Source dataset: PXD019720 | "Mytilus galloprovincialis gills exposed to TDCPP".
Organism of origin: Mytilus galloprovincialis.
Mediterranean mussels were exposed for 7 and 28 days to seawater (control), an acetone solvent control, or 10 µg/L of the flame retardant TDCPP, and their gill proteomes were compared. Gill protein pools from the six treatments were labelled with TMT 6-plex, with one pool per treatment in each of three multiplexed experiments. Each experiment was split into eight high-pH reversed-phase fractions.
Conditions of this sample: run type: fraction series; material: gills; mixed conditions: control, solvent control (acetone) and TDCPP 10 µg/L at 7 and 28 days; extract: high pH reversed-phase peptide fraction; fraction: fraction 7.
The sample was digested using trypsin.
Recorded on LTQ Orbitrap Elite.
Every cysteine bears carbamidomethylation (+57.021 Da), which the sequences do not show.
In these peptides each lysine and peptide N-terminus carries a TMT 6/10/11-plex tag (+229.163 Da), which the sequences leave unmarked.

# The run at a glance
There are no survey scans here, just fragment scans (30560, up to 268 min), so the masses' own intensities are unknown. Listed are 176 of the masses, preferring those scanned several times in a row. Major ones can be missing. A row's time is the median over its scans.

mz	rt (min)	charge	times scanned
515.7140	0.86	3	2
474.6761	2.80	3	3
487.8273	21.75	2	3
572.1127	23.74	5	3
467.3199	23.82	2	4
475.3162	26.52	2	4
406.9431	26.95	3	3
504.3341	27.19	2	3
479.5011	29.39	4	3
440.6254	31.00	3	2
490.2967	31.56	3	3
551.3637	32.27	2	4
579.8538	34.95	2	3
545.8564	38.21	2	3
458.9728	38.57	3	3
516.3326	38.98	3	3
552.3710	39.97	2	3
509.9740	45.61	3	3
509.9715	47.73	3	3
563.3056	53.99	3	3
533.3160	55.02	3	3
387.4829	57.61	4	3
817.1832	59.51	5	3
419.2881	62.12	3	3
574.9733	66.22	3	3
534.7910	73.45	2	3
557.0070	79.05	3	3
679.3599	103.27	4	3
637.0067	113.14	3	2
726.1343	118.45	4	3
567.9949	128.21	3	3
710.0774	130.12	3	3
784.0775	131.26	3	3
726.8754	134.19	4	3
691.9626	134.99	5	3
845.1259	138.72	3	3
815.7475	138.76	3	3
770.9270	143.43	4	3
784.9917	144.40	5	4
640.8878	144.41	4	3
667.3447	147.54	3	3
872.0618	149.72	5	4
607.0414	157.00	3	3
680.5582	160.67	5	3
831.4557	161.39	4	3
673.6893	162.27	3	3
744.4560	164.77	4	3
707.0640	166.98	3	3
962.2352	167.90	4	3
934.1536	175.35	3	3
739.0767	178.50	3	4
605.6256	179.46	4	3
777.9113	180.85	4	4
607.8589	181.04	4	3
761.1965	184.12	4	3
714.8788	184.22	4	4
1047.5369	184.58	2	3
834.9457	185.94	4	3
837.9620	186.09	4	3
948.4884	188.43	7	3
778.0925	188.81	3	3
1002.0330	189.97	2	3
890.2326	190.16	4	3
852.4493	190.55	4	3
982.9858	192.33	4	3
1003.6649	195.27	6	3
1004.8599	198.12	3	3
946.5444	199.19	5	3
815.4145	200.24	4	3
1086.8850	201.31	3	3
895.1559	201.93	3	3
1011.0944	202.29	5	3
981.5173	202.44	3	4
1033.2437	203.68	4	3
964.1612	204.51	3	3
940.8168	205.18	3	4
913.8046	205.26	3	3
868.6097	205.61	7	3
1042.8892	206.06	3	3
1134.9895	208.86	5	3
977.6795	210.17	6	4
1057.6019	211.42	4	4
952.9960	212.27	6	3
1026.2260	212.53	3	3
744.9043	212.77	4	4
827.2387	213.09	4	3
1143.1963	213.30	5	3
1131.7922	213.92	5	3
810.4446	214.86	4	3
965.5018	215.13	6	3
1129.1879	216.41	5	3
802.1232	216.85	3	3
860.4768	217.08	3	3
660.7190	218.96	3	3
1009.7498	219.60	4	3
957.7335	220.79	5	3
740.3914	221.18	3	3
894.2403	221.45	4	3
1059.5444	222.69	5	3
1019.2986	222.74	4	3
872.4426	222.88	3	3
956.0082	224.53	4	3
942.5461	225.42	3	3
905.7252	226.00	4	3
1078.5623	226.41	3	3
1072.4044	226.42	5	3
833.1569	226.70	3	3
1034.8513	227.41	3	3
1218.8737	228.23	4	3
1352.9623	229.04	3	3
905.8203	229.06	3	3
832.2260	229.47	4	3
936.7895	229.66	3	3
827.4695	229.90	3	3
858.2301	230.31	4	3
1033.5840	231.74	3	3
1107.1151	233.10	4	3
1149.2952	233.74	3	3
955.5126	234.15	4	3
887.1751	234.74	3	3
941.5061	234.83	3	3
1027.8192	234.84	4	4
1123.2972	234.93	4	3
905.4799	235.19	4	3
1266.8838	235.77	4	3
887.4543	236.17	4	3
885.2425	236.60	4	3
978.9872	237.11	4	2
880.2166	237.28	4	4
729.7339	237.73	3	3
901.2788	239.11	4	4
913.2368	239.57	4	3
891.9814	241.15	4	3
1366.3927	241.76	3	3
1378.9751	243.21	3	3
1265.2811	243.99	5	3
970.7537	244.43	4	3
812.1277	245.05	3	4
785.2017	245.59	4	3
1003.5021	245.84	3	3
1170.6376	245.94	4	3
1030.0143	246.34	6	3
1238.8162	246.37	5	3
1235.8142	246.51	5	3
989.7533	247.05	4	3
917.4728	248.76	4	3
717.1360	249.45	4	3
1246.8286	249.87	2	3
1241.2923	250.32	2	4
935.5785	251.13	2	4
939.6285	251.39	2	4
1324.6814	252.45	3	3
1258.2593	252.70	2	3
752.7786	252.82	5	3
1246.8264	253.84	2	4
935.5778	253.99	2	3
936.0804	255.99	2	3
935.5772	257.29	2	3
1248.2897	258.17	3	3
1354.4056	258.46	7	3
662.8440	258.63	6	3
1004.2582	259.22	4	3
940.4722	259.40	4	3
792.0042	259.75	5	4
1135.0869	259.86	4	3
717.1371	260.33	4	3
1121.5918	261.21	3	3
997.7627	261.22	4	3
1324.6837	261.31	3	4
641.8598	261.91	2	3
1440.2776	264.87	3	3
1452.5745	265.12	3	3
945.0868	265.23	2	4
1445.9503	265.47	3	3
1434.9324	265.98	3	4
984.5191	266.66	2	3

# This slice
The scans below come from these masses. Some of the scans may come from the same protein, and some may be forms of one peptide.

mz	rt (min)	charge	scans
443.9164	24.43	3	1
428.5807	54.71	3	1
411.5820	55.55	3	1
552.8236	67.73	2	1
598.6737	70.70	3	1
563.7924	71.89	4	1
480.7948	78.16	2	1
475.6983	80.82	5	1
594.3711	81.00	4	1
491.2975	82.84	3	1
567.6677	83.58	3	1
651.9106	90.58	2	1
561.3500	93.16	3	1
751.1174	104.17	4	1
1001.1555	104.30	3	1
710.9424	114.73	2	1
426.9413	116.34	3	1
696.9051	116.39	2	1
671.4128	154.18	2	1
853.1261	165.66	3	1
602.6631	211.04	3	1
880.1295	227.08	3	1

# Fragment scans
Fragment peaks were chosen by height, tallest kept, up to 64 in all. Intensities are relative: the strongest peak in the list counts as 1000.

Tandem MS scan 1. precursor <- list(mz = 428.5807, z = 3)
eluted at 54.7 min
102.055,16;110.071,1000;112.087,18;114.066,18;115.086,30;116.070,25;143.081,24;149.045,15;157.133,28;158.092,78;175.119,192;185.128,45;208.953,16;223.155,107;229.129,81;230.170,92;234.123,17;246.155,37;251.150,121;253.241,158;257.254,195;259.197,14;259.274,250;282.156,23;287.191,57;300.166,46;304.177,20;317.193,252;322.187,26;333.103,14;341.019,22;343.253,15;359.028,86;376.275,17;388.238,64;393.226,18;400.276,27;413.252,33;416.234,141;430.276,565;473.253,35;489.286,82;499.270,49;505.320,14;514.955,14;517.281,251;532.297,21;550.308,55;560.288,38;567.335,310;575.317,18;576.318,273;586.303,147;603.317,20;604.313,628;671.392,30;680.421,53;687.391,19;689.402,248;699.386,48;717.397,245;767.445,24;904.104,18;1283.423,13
Assignments: {"175.119": "y(1) +R", "246.155": "y(2) +A", "317.193": "y(3) +A", "430.276": "y(4) +L", "567.335": "y(5) +H", "680.421": "y(6) +L", "767.445": "y(7) +S", "499.270": "y(9)++ +ET", "287.191": "b(1) +G", "416.234": "b(2) +E", "517.281": "b(3) +T", "604.313": "b(4) +S", "717.397": "b(5) +L", "158.092": "y(1)-NH3", "229.129": "y(2)-NH3", "300.166": "y(3)-NH3", "413.252": "y(4)-NH3", "550.308": "y(5)-NH3", "586.303": "b(4)-H2O", "699.386": "b(5)-H2O", "259.197": "a(1)", "388.238": "a(2)", "489.286": "a(3)", "576.318": "a(4)", "689.402": "a(5)", "115.086": "internal-AA-CO", "143.081": "internal-AA", "157.133": "internal-LA-CO", "185.128": "internal-LA", "223.155": "internal-LH-CO", "251.150": "internal-LH", "322.187": "internal-HLA", "393.226": "internal-HLAA", "102.055": "Imm-E", "110.071": "Imm-H", "112.087": "Imm-R-NH3", "230.170": "tag ion"}
First choice: GETSLHLAAR
Conf.: confident, 99%

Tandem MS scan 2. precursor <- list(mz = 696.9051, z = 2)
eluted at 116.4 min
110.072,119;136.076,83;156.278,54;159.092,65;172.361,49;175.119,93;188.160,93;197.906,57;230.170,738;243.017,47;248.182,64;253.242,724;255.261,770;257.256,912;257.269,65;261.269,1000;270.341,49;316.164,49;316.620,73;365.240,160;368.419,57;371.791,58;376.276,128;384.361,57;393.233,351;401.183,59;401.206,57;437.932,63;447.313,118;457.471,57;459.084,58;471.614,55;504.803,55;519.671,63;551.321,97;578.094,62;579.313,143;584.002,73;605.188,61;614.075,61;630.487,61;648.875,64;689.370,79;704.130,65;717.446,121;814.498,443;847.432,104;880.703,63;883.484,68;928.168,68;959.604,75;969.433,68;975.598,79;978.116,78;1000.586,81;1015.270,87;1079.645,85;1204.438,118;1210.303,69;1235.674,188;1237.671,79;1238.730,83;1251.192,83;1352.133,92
Assignments: {"376.276": "y(1) +K", "447.313": "y(2) +A", "717.446": "y(5) +GNV", "814.498": "y(6) +P", "1000.586": "y(7) +W", "393.233": "b(1) +Y", "579.313": "b(2) +W", "847.432": "b(5) +PGN", "365.240": "a(1)", "551.321": "a(2)", "136.076": "Imm-Y", "159.092": "Imm-W", "230.170": "tag ion"}
First choice: YWPGNVAK
Conf.: fairly confident, 90%

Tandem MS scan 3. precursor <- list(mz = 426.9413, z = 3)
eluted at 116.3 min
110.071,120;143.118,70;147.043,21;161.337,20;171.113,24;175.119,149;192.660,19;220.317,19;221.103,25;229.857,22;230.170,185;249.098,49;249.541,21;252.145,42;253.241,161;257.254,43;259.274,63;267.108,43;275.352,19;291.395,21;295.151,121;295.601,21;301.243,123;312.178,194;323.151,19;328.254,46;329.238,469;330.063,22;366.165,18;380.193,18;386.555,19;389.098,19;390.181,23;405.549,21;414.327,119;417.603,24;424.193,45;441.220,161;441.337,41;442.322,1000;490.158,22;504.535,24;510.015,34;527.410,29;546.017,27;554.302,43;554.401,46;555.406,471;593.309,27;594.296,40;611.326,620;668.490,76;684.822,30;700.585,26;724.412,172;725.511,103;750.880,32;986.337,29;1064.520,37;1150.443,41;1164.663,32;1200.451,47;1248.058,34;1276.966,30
Assignments: {"175.119": "y(1) +R", "312.178": "y(2) +H", "611.326": "y(5) +EGI", "724.412": "y(6) +I", "329.238": "b(1) +V", "442.322": "b(2) +L", "555.406": "b(3) +I", "668.490": "b(4) +I", "295.151": "y(2)-NH3", "594.296": "y(5)-NH3", "301.243": "a(1)", "414.327": "a(2)", "527.410": "a(3)", "143.118": "internal-GI-CO", "171.113": "internal-GI", "110.071": "Imm-H", "230.170": "tag ion"}
First choice: VLIIEGIHR
Conf.: fairly confident, 85%
Alternative assignments: VLIIGEIHR [doubtful, 15%]

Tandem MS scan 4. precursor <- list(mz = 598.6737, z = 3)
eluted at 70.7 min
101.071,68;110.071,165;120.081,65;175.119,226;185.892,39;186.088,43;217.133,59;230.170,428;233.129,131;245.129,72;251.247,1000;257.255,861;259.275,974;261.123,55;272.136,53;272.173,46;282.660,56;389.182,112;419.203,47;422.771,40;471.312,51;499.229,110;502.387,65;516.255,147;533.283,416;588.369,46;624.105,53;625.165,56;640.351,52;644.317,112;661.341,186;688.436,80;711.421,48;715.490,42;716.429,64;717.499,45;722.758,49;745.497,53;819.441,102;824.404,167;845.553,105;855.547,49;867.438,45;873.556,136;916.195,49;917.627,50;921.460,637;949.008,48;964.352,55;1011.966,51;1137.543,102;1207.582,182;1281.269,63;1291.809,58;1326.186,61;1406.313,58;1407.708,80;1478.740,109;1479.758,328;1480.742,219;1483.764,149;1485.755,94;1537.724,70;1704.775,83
Assignments: {"175.119": "y(1) +R", "533.283": "y(4) +PFN", "661.341": "y(5) +Q", "824.404": "y(6) +Y", "921.460": "y(7) +P", "1207.582": "y(10) +ASQ", "745.497": "b(3) +KAS", "873.556": "b(4) +Q", "272.136": "y(2)-NH3", "419.203": "y(3)-NH3", "516.255": "y(4)-NH3", "644.317": "y(5)-NH3", "855.547": "b(4)-H2O", "717.499": "a(3)", "389.182": "internal-QPY", "101.071": "Imm-Q", "120.081": "Imm-F", "230.170": "tag ion"}
First choice: KASQPYQPFNR
Conf.: confident, 99%

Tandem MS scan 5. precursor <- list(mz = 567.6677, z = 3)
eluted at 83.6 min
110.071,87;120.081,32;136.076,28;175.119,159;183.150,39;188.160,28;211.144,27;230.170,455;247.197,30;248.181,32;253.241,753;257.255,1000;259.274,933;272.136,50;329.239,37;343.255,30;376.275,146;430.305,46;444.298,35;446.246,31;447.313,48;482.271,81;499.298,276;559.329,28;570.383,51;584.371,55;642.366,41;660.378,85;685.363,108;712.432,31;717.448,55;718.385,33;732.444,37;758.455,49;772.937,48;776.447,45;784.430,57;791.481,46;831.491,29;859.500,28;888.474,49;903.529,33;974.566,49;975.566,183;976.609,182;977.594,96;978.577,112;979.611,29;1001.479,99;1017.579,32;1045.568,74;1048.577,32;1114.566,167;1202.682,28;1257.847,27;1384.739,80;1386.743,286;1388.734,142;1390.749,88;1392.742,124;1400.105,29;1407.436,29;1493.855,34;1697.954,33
Assignments: {"175.119": "y(1) +R", "499.298": "y(4) +PLN", "685.363": "y(6) +GE", "784.430": "y(7) +V", "1001.479": "y(9) +GC", "1114.566": "y(10) +L", "272.136": "y(2)-NH3", "482.271": "y(4)-NH3", "230.170": "tag ion"}
First choice: KLGCVGEPLNR
Conf.: fairly confident, 90%

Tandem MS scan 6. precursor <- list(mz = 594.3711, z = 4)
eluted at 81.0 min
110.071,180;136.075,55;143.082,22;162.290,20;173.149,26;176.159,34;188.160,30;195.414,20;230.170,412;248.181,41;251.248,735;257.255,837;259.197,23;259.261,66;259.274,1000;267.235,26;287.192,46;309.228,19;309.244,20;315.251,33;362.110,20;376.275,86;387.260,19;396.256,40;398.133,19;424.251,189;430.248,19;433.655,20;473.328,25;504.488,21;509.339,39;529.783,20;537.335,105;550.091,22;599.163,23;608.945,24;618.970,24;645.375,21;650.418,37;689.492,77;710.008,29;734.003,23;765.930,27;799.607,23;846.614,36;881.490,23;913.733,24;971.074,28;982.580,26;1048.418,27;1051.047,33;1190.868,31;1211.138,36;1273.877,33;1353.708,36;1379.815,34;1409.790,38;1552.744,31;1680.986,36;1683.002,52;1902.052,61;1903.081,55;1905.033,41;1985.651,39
Assignments: {"376.275": "y(1) +K", "846.614": "y(3) +IK", "287.192": "b(1) +G", "424.251": "b(2) +H", "537.335": "b(3) +I", "650.418": "b(4) +L", "259.197": "a(1)", "396.256": "a(2)", "509.339": "a(3)", "110.071": "Imm-H", "136.075": "Imm-Y", "230.170": "tag ion"}
First choice: GHILYNKEDIKK
Conf.: confident, 99%

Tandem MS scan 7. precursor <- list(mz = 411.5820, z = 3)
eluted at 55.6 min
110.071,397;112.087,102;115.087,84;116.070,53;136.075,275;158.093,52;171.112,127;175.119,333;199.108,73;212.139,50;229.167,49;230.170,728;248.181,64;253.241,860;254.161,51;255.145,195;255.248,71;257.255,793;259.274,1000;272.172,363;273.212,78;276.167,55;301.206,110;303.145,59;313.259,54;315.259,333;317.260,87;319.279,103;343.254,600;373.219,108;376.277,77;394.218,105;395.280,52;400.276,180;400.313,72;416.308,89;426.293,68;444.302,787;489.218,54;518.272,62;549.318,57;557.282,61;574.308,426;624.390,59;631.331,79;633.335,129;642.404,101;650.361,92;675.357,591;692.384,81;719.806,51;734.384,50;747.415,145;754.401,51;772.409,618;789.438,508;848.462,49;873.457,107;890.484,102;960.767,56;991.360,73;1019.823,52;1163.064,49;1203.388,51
Assignments: {"175.119": "y(1) +R", "272.172": "y(2) +P", "692.384": "y(5) +TYR", "789.438": "y(6) +P", "890.484": "y(7) +T", "343.254": "b(1) +L", "444.302": "b(2) +T", "642.404": "b(4) +PT", "158.093": "y(1)-NH3", "254.161": "y(2)-H2O", "255.145": "y(2)-NH3", "574.308": "y(4)-NH3", "675.357": "y(5)-NH3", "772.409": "y(6)-NH3", "873.457": "y(7)-NH3", "426.293": "b(2)-H2O", "624.390": "b(4)-H2O", "315.259": "a(1)", "416.308": "a(2)", "171.112": "internal-TP-CO", "199.108": "internal-TP", "518.272": "internal-PTYR", "112.087": "Imm-R-NH3", "136.075": "Imm-Y", "230.170": "tag ion"}
First choice: LTPTYRPR
Conf.: confident, 99%

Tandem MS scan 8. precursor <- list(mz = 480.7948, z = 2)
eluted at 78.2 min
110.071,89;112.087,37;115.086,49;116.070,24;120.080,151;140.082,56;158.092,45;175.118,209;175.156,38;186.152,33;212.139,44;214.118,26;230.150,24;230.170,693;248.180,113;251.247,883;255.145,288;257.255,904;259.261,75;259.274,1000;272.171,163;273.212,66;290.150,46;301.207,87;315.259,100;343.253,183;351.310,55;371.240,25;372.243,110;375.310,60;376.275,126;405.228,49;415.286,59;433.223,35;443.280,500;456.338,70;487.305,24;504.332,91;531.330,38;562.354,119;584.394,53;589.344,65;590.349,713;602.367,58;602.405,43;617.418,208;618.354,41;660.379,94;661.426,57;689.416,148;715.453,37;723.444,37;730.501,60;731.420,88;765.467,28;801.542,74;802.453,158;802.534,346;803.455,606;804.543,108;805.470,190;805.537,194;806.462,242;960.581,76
Assignments: {"175.118": "y(1) +R", "272.171": "y(2) +P", "371.240": "y(3) +V", "589.344": "y(5) +AF", "660.379": "y(6) +A", "301.207": "b(1) +A", "372.243": "b(2) +A", "443.280": "b(3) +A", "590.349": "b(4) +F", "689.416": "b(5) +V", "158.092": "y(1)-NH3", "255.145": "y(2)-NH3", "273.212": "a(1)", "415.286": "a(3)", "562.354": "a(4)", "661.426": "a(5)", "960.581": "precursor", "290.150": "internal-AAF", "112.087": "Imm-R-NH3", "120.080": "Imm-F", "230.170": "tag ion"}
First choice: AAAFVPR
Conf.: confident, 99%

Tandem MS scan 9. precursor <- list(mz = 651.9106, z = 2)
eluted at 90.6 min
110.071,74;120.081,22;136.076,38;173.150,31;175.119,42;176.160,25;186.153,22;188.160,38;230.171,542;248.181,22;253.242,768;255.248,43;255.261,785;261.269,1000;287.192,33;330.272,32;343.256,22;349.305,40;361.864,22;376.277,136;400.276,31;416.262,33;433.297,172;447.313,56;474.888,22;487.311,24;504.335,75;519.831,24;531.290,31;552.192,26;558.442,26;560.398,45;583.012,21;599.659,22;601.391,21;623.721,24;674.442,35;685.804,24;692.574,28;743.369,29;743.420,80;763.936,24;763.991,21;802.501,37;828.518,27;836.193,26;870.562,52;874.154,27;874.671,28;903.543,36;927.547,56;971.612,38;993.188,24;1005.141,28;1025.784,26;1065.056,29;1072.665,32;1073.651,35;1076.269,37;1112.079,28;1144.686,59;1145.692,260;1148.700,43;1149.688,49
Assignments: {"376.277": "y(1) +K", "447.313": "y(2) +A", "560.398": "y(3) +I", "674.442": "y(4) +N", "802.501": "y(6) +GA", "903.543": "y(7) +T", "287.192": "b(1) +G", "400.276": "b(2) +L", "743.420": "b(6)", "927.547": "b(8) +IA", "230.171": "tag ion"}
First choice: GLTGANIAK
Conf.: fairly confident, 90%

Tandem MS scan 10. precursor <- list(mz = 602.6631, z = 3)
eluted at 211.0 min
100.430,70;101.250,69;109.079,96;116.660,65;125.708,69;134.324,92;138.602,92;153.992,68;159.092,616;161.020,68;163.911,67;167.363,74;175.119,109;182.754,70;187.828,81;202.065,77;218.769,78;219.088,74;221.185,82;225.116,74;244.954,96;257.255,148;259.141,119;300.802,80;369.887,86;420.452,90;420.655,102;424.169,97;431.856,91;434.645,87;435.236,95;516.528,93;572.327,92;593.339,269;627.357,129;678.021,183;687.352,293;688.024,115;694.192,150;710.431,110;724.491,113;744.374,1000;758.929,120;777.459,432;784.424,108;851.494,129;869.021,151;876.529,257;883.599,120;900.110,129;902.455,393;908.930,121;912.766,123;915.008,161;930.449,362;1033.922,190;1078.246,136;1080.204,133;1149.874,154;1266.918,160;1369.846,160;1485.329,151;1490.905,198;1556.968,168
Assignments: {"175.119": "y(1) +R", "593.339": "y(5)", "777.459": "y(7) +AL", "876.529": "y(8) +V", "572.327": "b(3) +LDN", "687.352": "b(4) +D", "744.374": "b(5) +G", "930.449": "b(6) +W", "259.141": "y(2)-NH3", "902.455": "a(6)", "159.092": "Imm-W"}
First choice: LDNDGWVALAVFTR
Conf.: confident, 99%

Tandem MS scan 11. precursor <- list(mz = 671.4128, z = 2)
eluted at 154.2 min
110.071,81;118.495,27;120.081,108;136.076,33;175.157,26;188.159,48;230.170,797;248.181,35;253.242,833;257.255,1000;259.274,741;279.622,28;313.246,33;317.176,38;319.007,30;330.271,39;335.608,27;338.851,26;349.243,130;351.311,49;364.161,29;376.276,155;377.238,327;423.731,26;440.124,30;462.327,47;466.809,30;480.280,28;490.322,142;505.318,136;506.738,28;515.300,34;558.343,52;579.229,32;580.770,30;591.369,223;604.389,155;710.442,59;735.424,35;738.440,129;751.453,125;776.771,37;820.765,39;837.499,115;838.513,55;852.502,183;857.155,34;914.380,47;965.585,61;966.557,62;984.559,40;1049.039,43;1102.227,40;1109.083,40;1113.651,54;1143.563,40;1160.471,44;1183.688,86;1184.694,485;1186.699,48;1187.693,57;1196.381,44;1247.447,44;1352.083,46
Assignments: {"376.276": "y(1) +K", "505.318": "y(2) +E", "604.389": "y(3) +V", "751.453": "y(4) +F", "852.502": "y(5) +T", "965.585": "y(6) +I", "377.238": "b(1) +F", "490.322": "b(2) +I", "591.369": "b(3) +T", "738.440": "b(4) +F", "837.499": "b(5) +V", "966.557": "b(6) +E", "349.243": "a(1)", "462.327": "a(2)", "710.442": "a(4)", "120.081": "Imm-F", "230.170": "tag ion"}
First choice: FITFVEK
Conf.: confident, 99%

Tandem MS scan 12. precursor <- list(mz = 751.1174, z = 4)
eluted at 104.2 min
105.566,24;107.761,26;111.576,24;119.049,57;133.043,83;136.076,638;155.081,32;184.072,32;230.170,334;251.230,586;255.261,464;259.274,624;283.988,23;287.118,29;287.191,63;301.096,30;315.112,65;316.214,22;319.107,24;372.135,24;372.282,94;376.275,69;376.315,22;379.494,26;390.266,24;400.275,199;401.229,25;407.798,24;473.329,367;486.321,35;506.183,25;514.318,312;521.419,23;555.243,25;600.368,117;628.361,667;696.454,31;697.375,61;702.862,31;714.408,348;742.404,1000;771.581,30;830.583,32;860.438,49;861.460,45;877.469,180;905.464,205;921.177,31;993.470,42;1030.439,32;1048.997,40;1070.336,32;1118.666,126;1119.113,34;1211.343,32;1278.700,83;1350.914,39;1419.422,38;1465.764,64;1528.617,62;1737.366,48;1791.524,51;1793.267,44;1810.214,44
Assignments: {"376.275": "y(1) +K", "473.329": "y(2) +P", "830.583": "y(3) +K", "1118.666": "y(5) +CQ", "1278.700": "y(6) +C", "1048.997": "y(13)++", "287.191": "b(1) +G", "400.275": "b(2) +I", "514.318": "b(3) +N", "628.361": "b(4) +N", "742.404": "b(5) +N", "905.464": "b(6) +Y", "372.282": "a(2)", "486.321": "a(3)", "600.368": "a(4)", "714.408": "a(5)", "877.469": "a(6)", "155.081": "internal-PG", "301.096": "internal-CGT-H2O", "315.112": "internal-PGC", "319.107": "internal-CGT", "372.135": "internal-PGCG", "133.043": "Imm-C(cam)", "136.076": "Imm-Y", "230.170": "tag ion"}
First choice: GINNNYPGCGTCWCCQKPK
Conf.: confident, 99%

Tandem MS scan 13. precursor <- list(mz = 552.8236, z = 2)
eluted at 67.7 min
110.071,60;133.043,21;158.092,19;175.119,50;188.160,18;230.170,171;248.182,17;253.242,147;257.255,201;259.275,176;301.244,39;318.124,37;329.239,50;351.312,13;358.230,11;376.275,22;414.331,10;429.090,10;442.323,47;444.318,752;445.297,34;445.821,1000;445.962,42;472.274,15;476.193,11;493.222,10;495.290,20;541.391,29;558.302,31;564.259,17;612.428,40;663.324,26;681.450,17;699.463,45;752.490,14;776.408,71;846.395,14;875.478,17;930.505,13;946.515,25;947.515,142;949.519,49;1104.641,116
Assignments: {"175.119": "y(1) +R", "493.222": "y(4) +SAC", "564.259": "y(5) +A", "663.324": "y(6) +V", "776.408": "y(7) +I", "329.239": "b(1) +V", "442.323": "b(2) +I", "541.391": "b(3) +V", "612.428": "b(4) +A", "699.463": "b(5) +S", "158.092": "y(1)-NH3", "318.124": "y(2)-NH3", "476.193": "y(4)-NH3", "681.450": "b(5)-H2O", "752.490": "b(6)-H2O", "301.244": "a(1)", "414.331": "a(2)", "1104.641": "precursor", "133.043": "Imm-C(cam)", "230.170": "tag ion"}
First choice: VIVASACR
Conf.: fairly confident, 90%

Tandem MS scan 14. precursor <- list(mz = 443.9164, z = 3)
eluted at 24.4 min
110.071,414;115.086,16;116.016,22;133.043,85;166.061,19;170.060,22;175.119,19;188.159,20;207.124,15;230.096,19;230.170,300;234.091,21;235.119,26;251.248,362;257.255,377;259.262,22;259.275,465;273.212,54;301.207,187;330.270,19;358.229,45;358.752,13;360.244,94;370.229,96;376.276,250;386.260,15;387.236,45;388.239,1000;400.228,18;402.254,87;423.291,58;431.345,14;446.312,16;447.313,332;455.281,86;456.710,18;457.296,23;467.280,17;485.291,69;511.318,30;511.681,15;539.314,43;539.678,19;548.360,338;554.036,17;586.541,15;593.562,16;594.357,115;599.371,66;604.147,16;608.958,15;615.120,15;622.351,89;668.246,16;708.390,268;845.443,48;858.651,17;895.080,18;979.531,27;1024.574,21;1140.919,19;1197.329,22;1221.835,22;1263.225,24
Assignments: {"376.276": "y(1) +K", "447.313": "y(2) +A", "548.360": "y(3) +T", "708.390": "y(4) +C", "845.443": "y(5) +H", "301.207": "b(1) +A", "388.239": "b(2) +S", "485.291": "b(3) +P", "622.351": "b(4) +H", "370.229": "b(2)-H2O", "467.280": "b(3)-H2O", "273.212": "a(1)", "360.244": "a(2)", "457.296": "a(3)", "594.357": "a(4)", "207.124": "internal-PH-CO", "235.119": "internal-PH", "110.071": "Imm-H", "133.043": "Imm-C(cam)", "230.170": "tag ion"}
First choice: ASPHCTAK
Conf.: confident, 99%

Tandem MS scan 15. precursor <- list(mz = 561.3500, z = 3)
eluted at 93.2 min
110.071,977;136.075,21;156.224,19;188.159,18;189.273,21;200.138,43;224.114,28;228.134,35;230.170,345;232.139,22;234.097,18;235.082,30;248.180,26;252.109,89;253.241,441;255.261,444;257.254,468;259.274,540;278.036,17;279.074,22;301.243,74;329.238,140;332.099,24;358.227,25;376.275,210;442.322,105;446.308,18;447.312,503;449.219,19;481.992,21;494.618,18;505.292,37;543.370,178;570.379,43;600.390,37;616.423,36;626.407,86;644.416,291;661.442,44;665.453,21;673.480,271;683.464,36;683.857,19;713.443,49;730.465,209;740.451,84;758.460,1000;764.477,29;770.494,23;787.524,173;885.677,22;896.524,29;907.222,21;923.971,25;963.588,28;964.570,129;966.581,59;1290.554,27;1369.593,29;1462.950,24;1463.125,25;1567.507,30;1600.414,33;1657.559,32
Assignments: {"376.275": "y(1) +K", "447.312": "y(2) +A", "673.480": "y(4) +II", "787.524": "y(5) +N", "329.238": "b(1) +V", "442.322": "b(2) +L", "543.370": "b(3) +T", "644.416": "b(4) +T", "758.460": "b(5) +N", "770.494": "y(5)-NH3", "626.407": "b(4)-H2O", "740.451": "b(5)-H2O", "301.243": "a(1)", "616.423": "a(4)", "730.465": "a(5)", "200.138": "internal-NI-CO", "224.114": "internal-NH-CO", "228.134": "internal-NI", "252.109": "internal-NH", "110.071": "Imm-H", "230.170": "tag ion"}
First choice: VLTTNHNIIAK
Conf.: confident, 99%

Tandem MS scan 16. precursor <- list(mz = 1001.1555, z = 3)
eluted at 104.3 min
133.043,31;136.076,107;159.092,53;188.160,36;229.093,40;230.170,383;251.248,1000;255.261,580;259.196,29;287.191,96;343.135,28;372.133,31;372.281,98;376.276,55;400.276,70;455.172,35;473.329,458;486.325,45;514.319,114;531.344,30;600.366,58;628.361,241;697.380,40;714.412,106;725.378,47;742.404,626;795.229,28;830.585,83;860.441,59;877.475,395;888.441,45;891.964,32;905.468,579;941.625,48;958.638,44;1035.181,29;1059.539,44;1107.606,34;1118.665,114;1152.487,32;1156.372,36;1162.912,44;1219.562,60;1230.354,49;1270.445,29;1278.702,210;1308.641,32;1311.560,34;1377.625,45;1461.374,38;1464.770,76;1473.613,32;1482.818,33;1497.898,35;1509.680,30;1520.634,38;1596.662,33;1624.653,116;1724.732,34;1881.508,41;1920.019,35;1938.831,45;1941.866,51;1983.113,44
The same neutral mass as scan 12, in a different charge state and at about the same time. Recurring here: that scan's b(4), b(5), b(6), y(1), y(2), y(3), y(5) and y(6).
Assignments: {"376.276": "y(1) +K", "473.329": "y(2) +P", "830.585": "y(3) +K", "958.638": "y(4) +Q", "1118.665": "y(5) +C", "1278.702": "y(6) +C", "1464.770": "y(7) +W", "287.191": "b(1) +G", "400.276": "b(2) +I", "514.319": "b(3) +N", "628.361": "b(4) +N", "742.404": "b(5) +N", "905.468": "b(6) +Y", "1059.539": "b(8) +PG", "1219.562": "b(9) +C", "1377.625": "b(11) +GT", "941.625": "y(4)-NH3", "725.378": "b(5)-NH3", "888.441": "b(6)-NH3", "1520.634": "b(12)-NH3", "259.196": "a(1)", "372.281": "a(2)", "486.325": "a(3)", "600.366": "a(4)", "714.412": "a(5)", "877.475": "a(6)", "229.093": "internal-NN", "343.135": "internal-NNN", "372.133": "internal-PGCG", "133.043": "Imm-C(cam)", "136.076": "Imm-Y", "159.092": "Imm-W", "230.170": "tag ion"}
First choice: GINNNYPGCGTCWCCQKPK
Conf.: confident, 99%

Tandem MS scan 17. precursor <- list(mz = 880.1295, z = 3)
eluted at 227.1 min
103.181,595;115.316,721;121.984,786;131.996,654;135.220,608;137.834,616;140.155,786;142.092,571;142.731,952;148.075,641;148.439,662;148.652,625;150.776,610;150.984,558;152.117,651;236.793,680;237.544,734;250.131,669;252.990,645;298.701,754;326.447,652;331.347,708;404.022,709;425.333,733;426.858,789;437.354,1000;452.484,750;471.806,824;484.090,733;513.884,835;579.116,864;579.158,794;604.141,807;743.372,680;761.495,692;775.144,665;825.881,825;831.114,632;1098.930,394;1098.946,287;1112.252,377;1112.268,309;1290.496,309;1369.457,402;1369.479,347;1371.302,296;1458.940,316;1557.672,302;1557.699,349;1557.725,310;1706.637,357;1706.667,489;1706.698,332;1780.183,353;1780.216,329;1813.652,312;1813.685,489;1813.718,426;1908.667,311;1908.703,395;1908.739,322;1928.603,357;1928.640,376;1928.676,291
Assignments: no assignments
First choice: unknown

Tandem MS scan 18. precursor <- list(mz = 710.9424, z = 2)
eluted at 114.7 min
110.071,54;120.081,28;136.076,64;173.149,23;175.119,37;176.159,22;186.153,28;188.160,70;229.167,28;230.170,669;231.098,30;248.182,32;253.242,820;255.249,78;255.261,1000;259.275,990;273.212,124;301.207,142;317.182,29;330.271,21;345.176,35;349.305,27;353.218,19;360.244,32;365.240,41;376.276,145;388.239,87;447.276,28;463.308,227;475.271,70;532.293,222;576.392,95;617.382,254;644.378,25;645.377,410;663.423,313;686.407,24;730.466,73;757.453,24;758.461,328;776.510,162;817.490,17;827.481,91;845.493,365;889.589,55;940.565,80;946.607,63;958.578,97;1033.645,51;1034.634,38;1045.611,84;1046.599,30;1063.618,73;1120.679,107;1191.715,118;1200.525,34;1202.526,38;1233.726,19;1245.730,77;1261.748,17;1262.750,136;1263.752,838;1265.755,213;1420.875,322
Assignments: {"376.276": "y(1) +K", "463.308": "y(2) +S", "576.392": "y(3) +I", "663.423": "y(4) +S", "776.510": "y(5) +I", "889.589": "y(6) +L", "946.607": "y(7) +G", "1033.645": "y(8) +S", "1120.679": "y(9) +S", "301.207": "b(1) +A", "388.239": "b(2) +S", "475.271": "b(3) +S", "532.293": "b(4) +G", "645.377": "b(5) +L", "758.461": "b(6) +I", "845.493": "b(7) +S", "958.578": "b(8) +I", "1045.611": "b(9) +S", "827.481": "b(7)-H2O", "940.565": "b(8)-H2O", "273.212": "a(1)", "360.244": "a(2)", "447.276": "a(3)", "617.382": "a(5)", "730.466": "a(6)", "1420.875": "precursor", "345.176": "internal-SSGL", "230.170": "tag ion"}
First choice: ASSGLISISK
Conf.: confident, 99%

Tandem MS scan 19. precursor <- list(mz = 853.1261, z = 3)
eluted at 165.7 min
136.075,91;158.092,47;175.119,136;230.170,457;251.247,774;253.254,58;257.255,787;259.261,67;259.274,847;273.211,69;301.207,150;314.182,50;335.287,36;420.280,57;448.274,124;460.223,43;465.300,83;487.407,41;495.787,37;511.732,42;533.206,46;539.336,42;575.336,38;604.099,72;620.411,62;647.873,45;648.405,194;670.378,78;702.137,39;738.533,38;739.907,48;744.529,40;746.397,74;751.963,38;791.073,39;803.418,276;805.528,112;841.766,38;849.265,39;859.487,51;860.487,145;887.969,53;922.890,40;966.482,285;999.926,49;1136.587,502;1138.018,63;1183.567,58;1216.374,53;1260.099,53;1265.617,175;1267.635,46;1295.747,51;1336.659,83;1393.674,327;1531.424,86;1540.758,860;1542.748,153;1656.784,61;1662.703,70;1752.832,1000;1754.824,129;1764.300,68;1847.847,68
Assignments: {"175.119": "y(1) +R", "575.336": "y(5)", "746.397": "y(7) +GN", "803.418": "y(8) +G", "966.482": "y(9) +Y", "1136.587": "y(11) +GL", "1265.617": "y(12) +E", "1336.659": "y(13) +A", "1393.674": "y(14) +G", "1540.758": "y(15) +F", "1752.832": "y(17) +PD", "301.207": "b(1) +A", "448.274": "b(2) +F", "805.528": "b(3) +K", "739.907": "b(10)++", "158.092": "y(1)-NH3", "314.182": "y(3)-NH3", "273.211": "a(1)", "420.280": "a(2)", "136.075": "Imm-Y", "230.170": "tag ion"}
First choice: AFKPDFGAEGLYGGNMLGVR
Conf.: confident, 99%

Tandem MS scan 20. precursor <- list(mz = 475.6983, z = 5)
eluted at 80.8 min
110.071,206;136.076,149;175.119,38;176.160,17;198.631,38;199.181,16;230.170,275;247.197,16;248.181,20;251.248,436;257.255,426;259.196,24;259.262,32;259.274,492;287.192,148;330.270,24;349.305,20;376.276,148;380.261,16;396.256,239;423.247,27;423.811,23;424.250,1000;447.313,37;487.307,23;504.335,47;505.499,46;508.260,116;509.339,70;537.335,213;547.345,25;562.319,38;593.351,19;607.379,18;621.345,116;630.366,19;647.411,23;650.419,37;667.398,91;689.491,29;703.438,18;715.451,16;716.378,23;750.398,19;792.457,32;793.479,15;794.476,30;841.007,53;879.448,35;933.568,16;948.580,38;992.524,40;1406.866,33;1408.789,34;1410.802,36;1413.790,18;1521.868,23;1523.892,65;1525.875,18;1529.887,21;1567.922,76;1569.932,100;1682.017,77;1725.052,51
The same neutral mass as scan 6, at another charge and at about the same time. The peaks in common include scan 6's b(1), b(2), b(3), b(4) and y(1).
Assignments: {"376.276": "y(1) +K", "423.811": "y(3)++ +IK", "1725.052": "y(8)", "287.192": "b(1) +G", "424.250": "b(2) +H", "537.335": "b(3) +I", "650.419": "b(4) +L", "259.196": "a(1)", "396.256": "a(2)", "509.339": "a(3)", "487.307": "internal-KE", "716.378": "internal-NKED", "110.071": "Imm-H", "136.076": "Imm-Y", "230.170": "tag ion"}
First choice: GHILYNKEDIKK
Conf.: confident, 99%

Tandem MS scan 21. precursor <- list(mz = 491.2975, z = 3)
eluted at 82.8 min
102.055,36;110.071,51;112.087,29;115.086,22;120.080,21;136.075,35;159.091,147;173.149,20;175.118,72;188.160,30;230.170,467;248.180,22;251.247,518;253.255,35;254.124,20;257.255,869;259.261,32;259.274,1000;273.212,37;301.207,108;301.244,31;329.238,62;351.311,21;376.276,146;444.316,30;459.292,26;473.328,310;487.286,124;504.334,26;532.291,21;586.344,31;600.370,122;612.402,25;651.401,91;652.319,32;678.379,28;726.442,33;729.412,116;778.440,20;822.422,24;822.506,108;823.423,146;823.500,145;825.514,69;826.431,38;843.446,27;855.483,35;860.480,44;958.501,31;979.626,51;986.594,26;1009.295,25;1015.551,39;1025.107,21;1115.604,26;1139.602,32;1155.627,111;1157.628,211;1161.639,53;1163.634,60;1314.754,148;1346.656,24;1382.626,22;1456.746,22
Assignments: {"376.276": "y(1) +K", "473.328": "y(2) +P", "586.344": "y(7)++", "301.207": "b(1) +A", "487.286": "b(2) +W", "600.370": "b(3) +L", "729.412": "b(4) +E", "612.402": "y(3)-NH3", "726.442": "y(4)-NH3", "855.483": "y(5)-NH3", "826.431": "b(5)-NH3", "273.212": "a(1)", "459.292": "a(2)", "102.055": "Imm-E", "112.087": "Imm-R-NH3", "159.091": "Imm-W", "230.170": "tag ion"}
First choice: AWLENRPK
Conf.: confident, 99%

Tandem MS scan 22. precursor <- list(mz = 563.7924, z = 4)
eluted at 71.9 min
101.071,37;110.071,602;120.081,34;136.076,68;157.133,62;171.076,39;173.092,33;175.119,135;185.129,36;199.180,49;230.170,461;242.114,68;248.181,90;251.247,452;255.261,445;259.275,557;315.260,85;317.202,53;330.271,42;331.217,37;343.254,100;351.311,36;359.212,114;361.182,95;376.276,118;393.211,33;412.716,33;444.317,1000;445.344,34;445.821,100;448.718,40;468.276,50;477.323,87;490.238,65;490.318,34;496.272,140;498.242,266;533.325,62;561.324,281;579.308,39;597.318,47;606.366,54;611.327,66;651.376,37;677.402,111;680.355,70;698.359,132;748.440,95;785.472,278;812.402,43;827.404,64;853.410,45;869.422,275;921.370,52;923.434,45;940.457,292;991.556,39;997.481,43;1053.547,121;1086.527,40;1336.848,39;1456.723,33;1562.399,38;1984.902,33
Assignments: {"175.119": "y(1) +R", "361.182": "y(3) +AD", "498.242": "y(4) +H", "611.327": "y(5) +I", "812.402": "y(7) +NS", "869.422": "y(8) +G", "940.457": "y(9) +A", "1053.547": "y(10) +L", "359.212": "b(1) +E", "496.272": "b(2) +H", "597.318": "b(3) +T", "827.404": "b(5) +TE", "1086.527": "b(8) +STA", "923.434": "y(9)-NH3", "579.308": "b(3)-H2O", "680.355": "b(4)-H2O", "448.718": "b(6)-H2O++", "997.481": "b(7)-H2O", "331.217": "a(1)", "468.276": "a(2)", "110.071": "Imm-H", "230.170": "tag ion"}
First choice: EHTTESTALLAGNSIHADR
Conf.: confident, 99%

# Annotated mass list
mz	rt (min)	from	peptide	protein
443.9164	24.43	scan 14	ASPHCTAK	Ankyrin (A0A8B6H9A3)
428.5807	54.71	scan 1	GETSLHLAAR	Ankyrin (A0A8B6H9A3)
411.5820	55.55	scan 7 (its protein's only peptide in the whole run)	LTPTYRPR	Uncharacterized protein (A0A8B6GH77) (rests on one peptide)
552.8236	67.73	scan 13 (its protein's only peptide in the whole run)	VIVASACR	Rho GTPase-activating protein 8 (A0A8B6DT77) (rests on one peptide)
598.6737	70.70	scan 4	KASQPYQPFNR	Syntaxin-binding protein 1 (A0A8B6D5V0)
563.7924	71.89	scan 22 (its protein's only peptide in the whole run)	EHTTESTALLAGNSIHADR	Oligoribonuclease (A0A8B6H775) (rests on one peptide)
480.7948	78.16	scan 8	AAAFVPR	Beta'-coat protein (A0A8B6CNW7)
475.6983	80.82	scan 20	GHILYNKEDIKK	p24 family protein delta-1 (A0A8B6EG22)
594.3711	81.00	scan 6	GHILYNKEDIKK	p24 family protein delta-1 (A0A8B6EG22)
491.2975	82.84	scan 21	AWLENRPK	Prostaglandin-H2 D-isomerase / glutathione transferase (A0A8B6BZQ5)
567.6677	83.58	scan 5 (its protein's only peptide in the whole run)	KLGCVGEPLNR	Acetyl-coenzyme A synthetase (A0A8B6CTX1) (rests on one peptide)
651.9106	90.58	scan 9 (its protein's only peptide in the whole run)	GLTGANIAK	U4/U6.U5 tri-snRNP-associated protein 1 (A0A8B6HLF4) (rests on one peptide)
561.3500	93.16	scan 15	VLTTNHNIIAK	Lupus La protein (A0A8B6G660)
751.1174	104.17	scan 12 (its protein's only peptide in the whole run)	GINNNYPGCGTCWCCQKPK	Uncharacterized protein (A0A8B6EBH7) (rests on one peptide)
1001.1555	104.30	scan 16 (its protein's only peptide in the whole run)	GINNNYPGCGTCWCCQKPK	Uncharacterized protein (A0A8B6EBH7) (rests on one peptide)
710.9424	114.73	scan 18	ASSGLISISK	Lupus La protein (A0A8B6G660)
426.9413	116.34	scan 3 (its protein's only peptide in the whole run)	VLIIEGIHR	HMG domain-containing protein (A0A8B6FQ44) (rests on one peptide)
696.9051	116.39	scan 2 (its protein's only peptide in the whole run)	YWPGNVAK	Uncharacterized protein (A0A8B6H787) (rests on one peptide)
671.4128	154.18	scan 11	FITFVEK	Prostaglandin-H2 D-isomerase / glutathione transferase (A0A8B6BZQ5)
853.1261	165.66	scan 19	AFKPDFGAEGLYGGNMLGVR	Beta'-coat protein (A0A8B6CNW7)
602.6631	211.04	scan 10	LDNDGWVALAVFTR	Lupus La protein (A0A8B6G660)
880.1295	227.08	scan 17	not assigned	-

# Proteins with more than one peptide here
- Scans 1 and 14: 2 peptides of Ankyrin (MGAL_10B052103, A0A8B6H9A3). These scans cover residues 422-431 and 578-585 of its 1193 residues.
- Scans 8 and 19: 2 peptides of Beta'-coat protein (MGAL_10B047961, A0A8B6CNW7). These scans cover residues 62-68 and 423-442 of its 1488 residues.
- Scans 10, 15 and 18: 3 peptides of Lupus La protein (MGAL_10B084019, A0A8B6G660). These scans cover residues 82-95, 101-111 and 116-125 of its 416 residues.
- Scans 11 and 21: 2 peptides of Prostaglandin-H2 D-isomerase / glutathione transferase (MGAL_10B031995, A0A8B6BZQ5). These scans cover residues 251-257 and 316-323 of its 326 residues.